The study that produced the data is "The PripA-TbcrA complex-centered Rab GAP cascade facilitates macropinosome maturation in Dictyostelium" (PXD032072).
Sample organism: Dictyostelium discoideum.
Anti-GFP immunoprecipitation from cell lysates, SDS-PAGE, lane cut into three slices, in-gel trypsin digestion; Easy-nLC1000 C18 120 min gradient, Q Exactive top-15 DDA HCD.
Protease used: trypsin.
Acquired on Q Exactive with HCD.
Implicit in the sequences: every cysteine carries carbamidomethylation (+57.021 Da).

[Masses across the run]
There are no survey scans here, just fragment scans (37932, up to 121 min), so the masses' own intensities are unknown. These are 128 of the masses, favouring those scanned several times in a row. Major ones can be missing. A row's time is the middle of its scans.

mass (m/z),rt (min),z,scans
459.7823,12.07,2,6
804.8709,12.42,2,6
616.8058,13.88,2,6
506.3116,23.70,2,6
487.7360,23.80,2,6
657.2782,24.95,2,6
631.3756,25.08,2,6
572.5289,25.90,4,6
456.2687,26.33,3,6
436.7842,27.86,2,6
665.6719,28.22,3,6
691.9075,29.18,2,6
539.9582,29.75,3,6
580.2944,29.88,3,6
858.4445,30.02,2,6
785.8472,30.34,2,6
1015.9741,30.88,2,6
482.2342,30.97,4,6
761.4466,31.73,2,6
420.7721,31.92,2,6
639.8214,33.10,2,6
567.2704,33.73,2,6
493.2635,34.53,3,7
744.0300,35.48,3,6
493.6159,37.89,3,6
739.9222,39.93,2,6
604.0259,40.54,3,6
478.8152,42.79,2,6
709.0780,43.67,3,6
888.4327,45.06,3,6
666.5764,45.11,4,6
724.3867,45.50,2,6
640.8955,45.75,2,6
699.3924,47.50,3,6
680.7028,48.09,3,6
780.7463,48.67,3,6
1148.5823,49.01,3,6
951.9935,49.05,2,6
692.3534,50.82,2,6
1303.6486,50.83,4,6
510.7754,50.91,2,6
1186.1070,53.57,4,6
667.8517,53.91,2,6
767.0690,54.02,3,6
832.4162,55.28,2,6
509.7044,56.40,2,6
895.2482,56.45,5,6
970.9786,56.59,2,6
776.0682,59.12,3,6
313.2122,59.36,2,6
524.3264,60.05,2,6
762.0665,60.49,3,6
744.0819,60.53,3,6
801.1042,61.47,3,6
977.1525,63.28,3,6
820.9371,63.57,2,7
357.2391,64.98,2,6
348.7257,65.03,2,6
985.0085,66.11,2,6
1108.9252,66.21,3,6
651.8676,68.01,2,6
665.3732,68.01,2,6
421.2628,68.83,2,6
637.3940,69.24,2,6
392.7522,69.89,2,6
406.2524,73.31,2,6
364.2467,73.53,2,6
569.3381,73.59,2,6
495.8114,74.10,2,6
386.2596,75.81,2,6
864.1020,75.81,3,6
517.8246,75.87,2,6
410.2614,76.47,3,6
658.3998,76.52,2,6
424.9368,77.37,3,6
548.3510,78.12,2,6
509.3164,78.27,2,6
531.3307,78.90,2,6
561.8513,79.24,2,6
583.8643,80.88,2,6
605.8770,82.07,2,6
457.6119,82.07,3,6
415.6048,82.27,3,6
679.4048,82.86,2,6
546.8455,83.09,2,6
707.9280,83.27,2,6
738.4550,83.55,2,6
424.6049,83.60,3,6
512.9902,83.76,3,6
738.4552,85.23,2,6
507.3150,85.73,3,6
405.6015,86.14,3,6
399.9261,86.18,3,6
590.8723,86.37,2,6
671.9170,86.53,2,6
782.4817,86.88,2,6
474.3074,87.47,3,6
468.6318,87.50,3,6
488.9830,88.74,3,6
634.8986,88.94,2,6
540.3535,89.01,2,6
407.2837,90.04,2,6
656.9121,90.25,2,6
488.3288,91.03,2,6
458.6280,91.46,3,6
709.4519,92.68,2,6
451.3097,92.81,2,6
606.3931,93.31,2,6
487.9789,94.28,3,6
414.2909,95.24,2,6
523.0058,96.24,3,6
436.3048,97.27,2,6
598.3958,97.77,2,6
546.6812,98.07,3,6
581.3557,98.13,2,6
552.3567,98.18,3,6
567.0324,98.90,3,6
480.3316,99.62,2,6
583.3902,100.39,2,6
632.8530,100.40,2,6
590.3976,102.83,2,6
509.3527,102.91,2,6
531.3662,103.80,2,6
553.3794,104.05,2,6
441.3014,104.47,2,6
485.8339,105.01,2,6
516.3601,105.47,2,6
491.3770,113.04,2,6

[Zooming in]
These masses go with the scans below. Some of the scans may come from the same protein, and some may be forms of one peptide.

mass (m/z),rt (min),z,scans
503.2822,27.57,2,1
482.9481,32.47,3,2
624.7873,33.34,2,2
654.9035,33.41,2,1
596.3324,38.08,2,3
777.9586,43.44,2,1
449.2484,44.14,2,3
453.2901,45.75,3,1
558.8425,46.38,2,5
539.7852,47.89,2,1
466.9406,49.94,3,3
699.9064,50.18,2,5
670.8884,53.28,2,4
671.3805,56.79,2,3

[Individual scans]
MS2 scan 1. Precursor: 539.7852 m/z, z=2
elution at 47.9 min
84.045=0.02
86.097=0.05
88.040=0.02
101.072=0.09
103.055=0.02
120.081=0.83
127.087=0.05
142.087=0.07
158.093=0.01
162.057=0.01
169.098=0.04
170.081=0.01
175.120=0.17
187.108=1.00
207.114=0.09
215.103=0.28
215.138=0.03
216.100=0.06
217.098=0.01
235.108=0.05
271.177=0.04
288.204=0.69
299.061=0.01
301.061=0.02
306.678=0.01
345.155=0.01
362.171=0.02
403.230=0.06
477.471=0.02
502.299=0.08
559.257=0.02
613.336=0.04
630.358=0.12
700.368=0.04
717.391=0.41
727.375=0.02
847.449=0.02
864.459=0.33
Suggested sequence: DVFSQVDIR
Confidence: almost certain, 99%
Peak annotations: 84.045: imm(Q-NH3), 86.097: imm(L/I), 88.040: a1, 101.072: imm(Q), 120.081: imm(F), 158.093: y1-NH3, 175.120: y1, 187.108: a2, 207.114: internal FS-CO, 215.103: b2, 216.100: internal SQ, 217.098: internal FS-H2O, 235.108: internal FS, 271.177: y2-NH3, 288.204: y2, 306.678: y5-H2O 2+, 362.171: b3, 403.230: y3, 502.299: y4, 559.257: b5-H2O, 613.336: y5-NH3, 630.358: y5, 700.368: y6-NH3, 717.391: y6, 864.459: y7

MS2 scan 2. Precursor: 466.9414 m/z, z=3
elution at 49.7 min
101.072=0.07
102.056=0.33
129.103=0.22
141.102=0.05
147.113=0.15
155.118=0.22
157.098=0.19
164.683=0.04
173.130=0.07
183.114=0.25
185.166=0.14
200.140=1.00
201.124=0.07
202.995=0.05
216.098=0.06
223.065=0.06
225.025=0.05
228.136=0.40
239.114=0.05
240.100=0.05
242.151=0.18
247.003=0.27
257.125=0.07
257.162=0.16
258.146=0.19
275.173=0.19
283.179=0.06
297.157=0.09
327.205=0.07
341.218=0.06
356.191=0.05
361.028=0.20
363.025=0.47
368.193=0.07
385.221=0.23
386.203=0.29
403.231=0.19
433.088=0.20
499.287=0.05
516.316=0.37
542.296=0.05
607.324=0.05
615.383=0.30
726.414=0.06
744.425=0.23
Suggested sequence: NIVGASLEVIQQK
Confidence: almost certain, 99%
Peak annotations: 101.072: imm(Q), 102.056: imm(E), 129.103: y1-H2O, 147.113: y1, 157.098: internal VG, 173.130: internal SL-CO, 183.114: internal SL-H2O, 200.140: a2, 201.124: internal SL, 216.098: internal GAS, 228.136: b2, 242.151: internal IQ, 257.125: internal QQ, 257.162: y2-H2O, 258.146: y2-NH3, 275.173: y2, 327.205: b3, 341.218: internal VIQ, 385.221: y3-H2O, 386.203: y3-NH3, 403.231: y3, 499.287: y4-NH3, 516.316: y4, 542.296: b6, 615.383: y5, 726.414: y6-H2O, 744.425: y6

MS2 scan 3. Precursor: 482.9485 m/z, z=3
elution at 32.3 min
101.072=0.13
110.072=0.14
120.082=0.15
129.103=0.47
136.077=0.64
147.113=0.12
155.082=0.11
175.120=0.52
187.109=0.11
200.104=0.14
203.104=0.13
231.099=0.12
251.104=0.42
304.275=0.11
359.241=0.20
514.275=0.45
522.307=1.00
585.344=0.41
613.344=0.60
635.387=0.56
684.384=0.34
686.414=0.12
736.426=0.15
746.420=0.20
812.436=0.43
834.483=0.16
Suggested sequence: VRGGGSVAQIYAIR
Confidence: almost certain, 99%
Peak annotations: 101.072: imm(Q), 136.077: imm(Y), 175.120: y1, 187.109: internal SV, 200.104: internal AQ, 359.241: y3, 514.275: b6, 522.307: y4, 613.344: b7, 635.387: y5, 684.384: b8, 746.420: y6-NH3, 812.436: b9, 834.483: y7

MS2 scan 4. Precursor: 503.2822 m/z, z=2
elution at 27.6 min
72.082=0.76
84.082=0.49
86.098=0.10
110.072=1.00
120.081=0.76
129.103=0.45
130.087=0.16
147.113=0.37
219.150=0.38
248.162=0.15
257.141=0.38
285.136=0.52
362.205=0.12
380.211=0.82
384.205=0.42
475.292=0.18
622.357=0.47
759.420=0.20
Suggested sequence: VFHFINTK
Confidence: almost certain, 99%
Peak annotations: 72.082: imm(V), 84.082: imm(K-NH3), 86.098: imm(L/I), 110.072: imm(H), 120.081: imm(F), 129.103: y1-H2O, 130.087: y1-NH3, 147.113: y1, 219.150: a2, 248.162: y2, 257.141: internal FH-CO, 285.136: internal FH, 362.205: y3, 380.211: y6 2+, 384.205: b3, 475.292: y4, 622.357: y5, 759.420: y6

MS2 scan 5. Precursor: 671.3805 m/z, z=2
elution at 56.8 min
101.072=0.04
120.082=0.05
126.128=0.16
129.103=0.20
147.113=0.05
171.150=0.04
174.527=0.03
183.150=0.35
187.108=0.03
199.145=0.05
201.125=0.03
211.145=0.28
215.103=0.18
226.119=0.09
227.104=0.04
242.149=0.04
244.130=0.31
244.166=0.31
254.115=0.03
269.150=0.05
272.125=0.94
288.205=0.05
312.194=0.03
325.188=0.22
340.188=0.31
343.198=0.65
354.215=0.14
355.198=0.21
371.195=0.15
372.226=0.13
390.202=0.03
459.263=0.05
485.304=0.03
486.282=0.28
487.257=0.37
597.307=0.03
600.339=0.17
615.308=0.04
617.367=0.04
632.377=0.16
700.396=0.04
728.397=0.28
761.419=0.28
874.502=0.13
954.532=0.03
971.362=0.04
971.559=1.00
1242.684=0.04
Suggested sequence: VN[Deamidated]GVPLEFIQPK
Confidence: almost certain, 99%
Peak annotations: 101.072: imm(Q), 120.082: imm(F), 129.103: y1-H2O, 147.113: y1, 183.150: internal PL-CO, 187.108: a2, 211.145: internal PL, 215.103: b2, 226.119: internal QP, 242.149: internal IQ, 244.130: a3, 244.166: y2, 254.115: b3-H2O, 272.125: b3, 340.188: internal PLE, 343.198: a4, 354.215: y3-H2O, 355.198: y3-NH3, 371.195: b4, 372.226: y3, 390.202: internal LEF, 485.304: y4, 486.282: y8 2+, 487.257: internal PLEF, 600.339: internal PLEFI, 632.377: y5, 728.397: internal PLEFIQ, 761.419: y6, 874.502: y7, 954.532: y8-NH3, 971.559: y8, 1242.684: y11

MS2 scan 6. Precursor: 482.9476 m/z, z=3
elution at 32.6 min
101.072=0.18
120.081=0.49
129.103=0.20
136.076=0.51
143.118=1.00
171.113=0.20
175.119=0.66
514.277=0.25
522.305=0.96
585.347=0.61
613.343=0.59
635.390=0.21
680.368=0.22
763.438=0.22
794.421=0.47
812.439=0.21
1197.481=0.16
The same precursor as scan 3 and at about the same time. The peaks in common include that scan's b6, b7, b9, y1, y4 and y5.
Suggested sequence: VRGGGSVAQIYAIR
Confidence: highly likely, 90%
Peak annotations: 101.072: imm(Q), 136.076: imm(Y), 143.118: internal VA-CO, 171.113: internal VA, 175.119: y1, 514.277: b6, 522.305: y4, 585.347: a7, 613.343: b7, 635.390: y5, 794.421: b9-H2O, 812.439: b9

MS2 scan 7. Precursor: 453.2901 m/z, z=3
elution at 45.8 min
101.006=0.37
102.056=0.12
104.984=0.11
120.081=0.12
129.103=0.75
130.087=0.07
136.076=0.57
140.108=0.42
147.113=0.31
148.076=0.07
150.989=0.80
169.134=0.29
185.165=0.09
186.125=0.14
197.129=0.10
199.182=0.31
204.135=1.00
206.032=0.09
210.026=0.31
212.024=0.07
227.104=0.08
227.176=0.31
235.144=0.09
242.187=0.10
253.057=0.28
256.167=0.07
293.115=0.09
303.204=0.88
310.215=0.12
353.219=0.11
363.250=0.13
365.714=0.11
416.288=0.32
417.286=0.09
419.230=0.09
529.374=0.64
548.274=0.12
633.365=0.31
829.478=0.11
Suggested sequence: LKVYEPVLIVGK
Confidence: almost certain, 99%
Peak annotations: 102.056: imm(E), 129.103: y1-H2O, 130.087: y1-NH3, 136.076: imm(Y), 147.113: y1, 169.134: internal PV-CO, 186.125: y2-H2O, 197.129: internal PV, 199.182: internal LI-CO, 204.135: y2, 227.104: internal EP, 227.176: internal LI, 242.187: b2, 293.115: internal YE, 303.204: y3, 310.215: internal PVL, 363.250: y7 2+, 365.714: b6 2+, 416.288: y4, 529.374: y5, 633.365: b5, 829.478: b7

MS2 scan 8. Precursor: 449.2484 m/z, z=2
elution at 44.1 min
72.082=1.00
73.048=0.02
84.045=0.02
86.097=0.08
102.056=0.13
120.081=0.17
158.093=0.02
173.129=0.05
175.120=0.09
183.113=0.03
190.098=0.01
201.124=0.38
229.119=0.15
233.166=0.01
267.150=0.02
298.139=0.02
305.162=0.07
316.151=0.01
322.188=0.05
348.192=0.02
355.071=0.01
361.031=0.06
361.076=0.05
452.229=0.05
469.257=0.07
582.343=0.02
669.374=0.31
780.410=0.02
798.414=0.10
Suggested sequence: VESLFFR
Confidence: highly likely, 95%
Peak annotations: 72.082: imm(V), 84.045: imm(E-H2O), 86.097: imm(L/I), 102.056: imm(E), 120.081: imm(F), 158.093: y1-NH3, 175.120: y1, 201.124: a2, 229.119: b2, 298.139: b3-H2O, 305.162: y2-NH3, 316.151: b3, 322.188: y2, 348.192: internal SLF, 452.229: y3-NH3, 469.257: y3, 582.343: y4, 669.374: y5, 780.410: y6-H2O, 798.414: y6

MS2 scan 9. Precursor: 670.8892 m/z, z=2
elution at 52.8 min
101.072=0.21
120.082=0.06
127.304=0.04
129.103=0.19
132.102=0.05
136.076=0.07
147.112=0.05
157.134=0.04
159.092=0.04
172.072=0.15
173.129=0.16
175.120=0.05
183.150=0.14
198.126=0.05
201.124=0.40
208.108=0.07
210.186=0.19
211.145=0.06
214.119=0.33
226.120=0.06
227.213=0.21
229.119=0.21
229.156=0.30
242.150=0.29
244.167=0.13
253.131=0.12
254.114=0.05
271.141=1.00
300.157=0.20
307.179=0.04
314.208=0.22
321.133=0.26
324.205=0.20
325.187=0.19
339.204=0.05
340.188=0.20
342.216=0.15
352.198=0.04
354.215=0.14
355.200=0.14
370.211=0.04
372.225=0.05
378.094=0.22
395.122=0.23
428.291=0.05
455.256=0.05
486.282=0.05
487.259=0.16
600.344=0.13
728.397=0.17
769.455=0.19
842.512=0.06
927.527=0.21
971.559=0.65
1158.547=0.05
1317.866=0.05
Against scan 5, the neutral mass is about 0.98 Da lighter. Shared peaks include scan 5's y1, y2, y3, y8 and y8 2+. Shifted by that mass: that scan's b2 to 214.119, b3 to 271.141, b4 to 370.211.
Suggested sequence: VNGVPLEFIQPK
Confidence: almost certain, 99%
Peak annotations: 101.072: imm(Q), 120.082: imm(F), 129.103: y1-H2O, 147.112: y1, 214.119: b2, 244.167: y2, 253.131: b3-H2O, 254.114: b3-NH3, 271.141: b3, 339.204: internal IQP, 340.188: internal PLE, 342.216: a4, 352.198: b4-H2O, 354.215: y3-H2O, 355.200: y3-NH3, 370.211: b4, 372.225: y3, 486.282: y8 2+, 487.259: internal PLEF, 600.344: internal PLEFI, 728.397: internal PLEFIQ, 971.559: y8

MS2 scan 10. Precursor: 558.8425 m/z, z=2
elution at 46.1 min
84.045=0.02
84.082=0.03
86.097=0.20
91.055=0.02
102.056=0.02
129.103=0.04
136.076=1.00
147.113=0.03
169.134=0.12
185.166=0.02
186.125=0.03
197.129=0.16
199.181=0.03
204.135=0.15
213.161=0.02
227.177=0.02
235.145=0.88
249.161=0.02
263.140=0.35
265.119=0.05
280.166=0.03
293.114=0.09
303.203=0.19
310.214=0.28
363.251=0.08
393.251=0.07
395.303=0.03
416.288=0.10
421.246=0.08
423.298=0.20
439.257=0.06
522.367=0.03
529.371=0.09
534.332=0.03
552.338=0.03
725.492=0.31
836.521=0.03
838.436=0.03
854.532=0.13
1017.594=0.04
Compared with scan 7, the neutral mass is about 241.18 Da lighter. Recurring here: that scan's y1, y2, y3, y4, y5 and y7 2+.
Suggested sequence: VYEPVLIVGK
Confidence: almost certain, 99%
Peak annotations: 84.045: imm(E-H2O), 84.082: imm(K-NH3), 86.097: imm(L/I), 102.056: imm(E), 129.103: y1-H2O, 136.076: imm(Y), 147.113: y1, 169.134: internal PV-CO, 185.166: internal VL-CO, 186.125: y2-H2O, 197.129: internal PV, 199.181: internal LI-CO, 204.135: y2, 213.161: internal VL, 227.177: internal LI, 235.145: a2, 263.140: b2, 265.119: internal YE-CO, 293.114: internal YE, 303.203: y3, 310.214: internal PVL, 363.251: y7 2+, 416.288: y4, 423.298: internal PVLI, 439.257: internal EPVL, 522.367: internal PVLIV, 529.371: y5, 725.492: y7, 836.521: y8-H2O, 854.532: y8, 1017.594: y9

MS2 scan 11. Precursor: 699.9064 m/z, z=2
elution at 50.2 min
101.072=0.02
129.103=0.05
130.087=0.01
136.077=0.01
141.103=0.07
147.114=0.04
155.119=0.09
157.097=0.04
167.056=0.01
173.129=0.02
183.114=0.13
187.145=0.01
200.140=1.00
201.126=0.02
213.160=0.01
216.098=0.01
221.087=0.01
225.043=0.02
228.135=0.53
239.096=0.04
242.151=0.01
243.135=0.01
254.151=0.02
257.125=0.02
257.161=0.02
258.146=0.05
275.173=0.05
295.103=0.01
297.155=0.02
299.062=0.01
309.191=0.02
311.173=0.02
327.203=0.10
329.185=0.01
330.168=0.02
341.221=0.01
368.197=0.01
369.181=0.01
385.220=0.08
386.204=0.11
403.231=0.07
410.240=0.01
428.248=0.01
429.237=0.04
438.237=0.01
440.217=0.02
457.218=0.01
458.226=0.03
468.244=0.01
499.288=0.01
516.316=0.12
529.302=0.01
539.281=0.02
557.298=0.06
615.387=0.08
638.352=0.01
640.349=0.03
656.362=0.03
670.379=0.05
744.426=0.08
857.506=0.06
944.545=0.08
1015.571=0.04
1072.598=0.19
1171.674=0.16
The same neutral mass as scan 2, in a different charge state. The peaks in common include scan 2's b2, b3, y1, y2, y3, y4, y5 and y6.
Suggested sequence: NIVGASLEVIQQK
Confidence: almost certain, 99%
Peak annotations: 101.072: imm(Q), 129.103: y1-H2O, 130.087: y1-NH3, 147.114: y1, 157.097: internal VG, 173.129: internal SL-CO, 183.114: internal SL-H2O, 200.140: a2, 201.126: internal SL, 213.160: internal IV, 216.098: internal GAS, 228.135: b2, 242.151: internal IQ, 243.135: internal LE, 257.125: internal QQ, 257.161: y2-H2O, 258.146: y2-NH3, 275.173: y2, 309.191: b3-H2O, 327.203: b3, 329.185: internal GASL, 330.168: internal SLE, 341.221: internal VIQ, 385.220: y3-H2O, 386.204: y3-NH3, 403.231: y3, 429.237: internal SLEV, 438.237: b5-NH3, 499.288: y4-NH3, 516.316: y4, 615.387: y5, 638.352: b7-NH3, 744.426: y6, 857.506: y7, 944.545: y8, 1015.571: y9, 1072.598: y10, 1171.674: y11

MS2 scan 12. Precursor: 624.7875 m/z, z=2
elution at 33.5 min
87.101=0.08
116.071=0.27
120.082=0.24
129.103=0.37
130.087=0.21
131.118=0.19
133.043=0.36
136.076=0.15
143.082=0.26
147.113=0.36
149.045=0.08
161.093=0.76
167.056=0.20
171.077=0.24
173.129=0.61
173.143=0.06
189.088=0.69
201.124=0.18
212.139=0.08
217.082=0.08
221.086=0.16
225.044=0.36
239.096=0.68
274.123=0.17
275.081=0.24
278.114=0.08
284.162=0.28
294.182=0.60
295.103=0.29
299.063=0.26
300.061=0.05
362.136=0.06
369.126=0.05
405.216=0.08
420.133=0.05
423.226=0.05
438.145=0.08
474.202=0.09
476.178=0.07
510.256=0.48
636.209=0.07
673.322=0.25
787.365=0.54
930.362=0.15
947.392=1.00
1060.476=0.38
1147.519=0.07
Suggested sequence: TSLCNYSEFK
Confidence: almost certain, 99%
Peak annotations: 120.082: imm(F), 129.103: y1-H2O, 130.087: y1-NH3, 133.043: imm(C(cam)), 136.076: imm(Y), 147.113: y1, 161.093: a2, 171.077: b2-H2O, 173.129: internal SL-CO, 189.088: b2, 201.124: internal SL, 217.082: internal SE, 274.123: internal LC, 275.081: internal CN, 278.114: internal NY, 284.162: b3-H2O, 294.182: y2, 405.216: y3-H2O, 423.226: y3, 438.145: internal CNY, 474.202: y7 2+, 510.256: y4, 673.322: y5, 787.365: y6, 930.362: y7-NH3, 947.392: y7, 1060.476: y8, 1147.519: y9

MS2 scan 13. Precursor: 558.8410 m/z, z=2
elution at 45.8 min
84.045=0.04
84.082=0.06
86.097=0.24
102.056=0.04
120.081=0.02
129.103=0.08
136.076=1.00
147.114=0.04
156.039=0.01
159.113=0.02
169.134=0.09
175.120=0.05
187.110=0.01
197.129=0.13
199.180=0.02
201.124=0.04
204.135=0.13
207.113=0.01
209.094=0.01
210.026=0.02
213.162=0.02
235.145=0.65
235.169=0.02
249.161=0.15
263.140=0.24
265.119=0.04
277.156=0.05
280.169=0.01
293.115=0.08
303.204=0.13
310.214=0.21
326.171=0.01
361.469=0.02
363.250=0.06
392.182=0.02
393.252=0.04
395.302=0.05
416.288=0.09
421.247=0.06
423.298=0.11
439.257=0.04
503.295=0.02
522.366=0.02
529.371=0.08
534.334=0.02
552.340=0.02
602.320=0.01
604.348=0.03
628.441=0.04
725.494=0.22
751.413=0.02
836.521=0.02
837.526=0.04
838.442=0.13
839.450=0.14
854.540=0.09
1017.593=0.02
The same precursor as scan 10 and at about the same time. Shared peaks include that scan's y2, y3, y4, y5, y7, y7 2+, y8 and y9.
Suggested sequence: VYEPVLIVGK
Confidence: almost certain, 99%
Peak annotations: 84.045: imm(E-H2O), 84.082: imm(K-NH3), 86.097: imm(L/I), 102.056: imm(E), 129.103: y1-H2O, 136.076: imm(Y), 147.114: y1, 169.134: internal PV-CO, 187.110: y2-NH3, 197.129: internal PV, 204.135: y2, 213.162: internal VL, 235.145: a2, 263.140: b2, 265.119: internal YE-CO, 293.115: internal YE, 303.204: y3, 310.214: internal PVL, 326.171: internal EPV, 363.250: y7 2+, 392.182: b3, 416.288: y4, 423.298: internal PVLI, 439.257: internal EPVL, 522.366: internal PVLIV, 529.371: y5, 628.441: y6, 725.494: y7, 836.521: y8-H2O, 854.540: y8, 1017.593: y9

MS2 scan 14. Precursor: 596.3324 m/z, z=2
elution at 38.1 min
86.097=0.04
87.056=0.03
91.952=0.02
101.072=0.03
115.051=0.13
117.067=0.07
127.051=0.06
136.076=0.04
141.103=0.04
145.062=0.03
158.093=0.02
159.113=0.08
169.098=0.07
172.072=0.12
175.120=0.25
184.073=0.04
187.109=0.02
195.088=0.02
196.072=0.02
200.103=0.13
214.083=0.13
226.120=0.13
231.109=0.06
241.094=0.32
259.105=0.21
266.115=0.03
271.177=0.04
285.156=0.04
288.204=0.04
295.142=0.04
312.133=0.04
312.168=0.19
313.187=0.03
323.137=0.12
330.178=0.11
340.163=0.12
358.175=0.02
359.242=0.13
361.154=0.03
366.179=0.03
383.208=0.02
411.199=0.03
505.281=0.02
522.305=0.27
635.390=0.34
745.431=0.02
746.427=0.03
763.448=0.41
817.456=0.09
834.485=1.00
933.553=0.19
Compared with scan 6, this peptide measures about 255.17 Da lighter. Shared peaks include that scan's y1, y4 and y5. Shifted by that mass: scan 6's b6 to 259.105 (b4 here), b7 to 358.175 (b5 here).
Suggested sequence: GGGSVAQIYAIR
Confidence: almost certain, 99%
Peak annotations: 86.097: imm(L/I), 87.056: a2, 101.072: imm(Q), 115.051: b2, 117.067: internal GS-CO, 127.051: internal GS-H2O, 136.076: imm(Y), 145.062: internal GS, 158.093: y1-NH3, 159.113: internal SV-CO, 169.098: internal SV-H2O, 172.072: b3, 175.120: y1, 187.109: internal SV, 200.103: internal AQ, 231.109: a4, 241.094: b4-H2O, 259.105: b4, 271.177: y2-NH3, 288.204: y2, 313.187: internal AQI, 330.178: a5, 340.163: b5-H2O, 358.175: b5, 359.242: y3, 411.199: b6-H2O, 505.281: y4-NH3, 522.305: y4, 635.390: y5, 746.427: y6-NH3, 763.448: y6, 817.456: y7-NH3, 834.485: y7, 933.553: y8

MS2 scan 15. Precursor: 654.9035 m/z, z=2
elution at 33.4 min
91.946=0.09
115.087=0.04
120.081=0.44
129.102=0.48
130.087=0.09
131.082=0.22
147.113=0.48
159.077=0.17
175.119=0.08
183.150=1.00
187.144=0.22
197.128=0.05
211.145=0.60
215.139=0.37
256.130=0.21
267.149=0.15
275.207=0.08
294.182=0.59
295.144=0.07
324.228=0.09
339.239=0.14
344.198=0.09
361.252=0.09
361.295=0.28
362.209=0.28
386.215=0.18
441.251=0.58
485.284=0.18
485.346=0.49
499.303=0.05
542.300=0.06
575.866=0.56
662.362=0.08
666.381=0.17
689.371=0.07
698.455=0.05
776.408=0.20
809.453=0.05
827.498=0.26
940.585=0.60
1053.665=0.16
Suggested sequence: SAPIIENVPIKK
Confidence: almost certain, 99%
Peak annotations: 129.102: y1-H2O, 130.087: y1-NH3, 131.082: a2, 147.113: y1, 159.077: b2, 256.130: b3, 275.207: y2, 324.228: internal PII, 339.239: internal PIK, 485.346: y4, 575.866: y10 2+, 666.381: internal PIIENV, 698.455: y6, 827.498: y7, 940.585: y8, 1053.665: y9

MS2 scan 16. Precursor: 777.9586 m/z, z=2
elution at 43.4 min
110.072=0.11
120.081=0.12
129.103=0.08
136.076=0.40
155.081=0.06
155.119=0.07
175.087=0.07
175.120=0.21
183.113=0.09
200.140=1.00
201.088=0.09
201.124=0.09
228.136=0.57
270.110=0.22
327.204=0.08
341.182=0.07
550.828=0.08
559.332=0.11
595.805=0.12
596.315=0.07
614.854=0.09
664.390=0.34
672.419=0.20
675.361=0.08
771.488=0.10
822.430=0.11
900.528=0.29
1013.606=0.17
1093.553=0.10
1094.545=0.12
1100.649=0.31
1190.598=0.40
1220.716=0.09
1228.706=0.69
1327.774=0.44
Against scan 2, the neutral mass is about 156.10 Da heavier. The peaks in common include scan 2's b2 and b3. Shifted by that mass: scan 2's y3 to 559.332 (y4 here), y4 to 672.419 (y5 here), y5 to 771.488 (y6 here), y6 to 900.528 (y7 here).
Suggested sequence: NIVGASLEVIQQKR
Confidence: almost certain, 99%
Peak annotations: 175.120: y1, 183.113: internal SL-H2O, 200.140: a2, 201.124: internal SL, 228.136: b2, 327.204: b3, 550.828: y9 2+, 559.332: y4, 614.854: y11 2+, 664.390: y12 2+, 672.419: y5, 771.488: y6, 900.528: y7, 1013.606: y8, 1100.649: y9, 1228.706: y11, 1327.774: y12

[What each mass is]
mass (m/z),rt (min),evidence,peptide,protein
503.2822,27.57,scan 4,VFHFINTK,rpl24
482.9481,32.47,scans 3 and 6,VRGGGSVAQIYAIR,rps16
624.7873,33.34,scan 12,TSLCNYSEFK,rpl24
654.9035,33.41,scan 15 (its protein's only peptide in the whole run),SAPIIENVPIKK,abnB (rests on one peptide)
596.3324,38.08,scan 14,GGGSVAQIYAIR,rps16
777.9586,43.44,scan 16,NIVGASLEVIQQKR,rpl24
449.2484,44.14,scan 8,VESLFFR,rpl24
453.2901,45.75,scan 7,LKVYEPVLIVGK,rps16
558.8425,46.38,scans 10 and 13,VYEPVLIVGK,rps16
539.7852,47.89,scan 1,DVFSQVDIR,rps16
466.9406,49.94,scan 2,NIVGASLEVIQQK,rpl24
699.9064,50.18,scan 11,NIVGASLEVIQQK,rpl24
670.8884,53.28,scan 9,VNGVPLEFIQPK,rps16
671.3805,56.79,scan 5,VN[Deamidated]GVPLEFIQPK,rps16

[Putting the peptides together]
- Scans 1, 3, 5, 6, 7, 9, 10, 13 and 14: 6 peptides of Small ribosomal subunit protein uS9 (rps16, Q54Q51). These scans cover residues 35-46, 50-70 and 73-86 of its 147 residues.
- Scans 2, 4, 8, 11, 12 and 16: 5 peptides of Large ribosomal subunit protein eL24 (rpl24, Q54VN6). These scans cover residues 3-12, 28-42 and 81-94 of its 127 residues.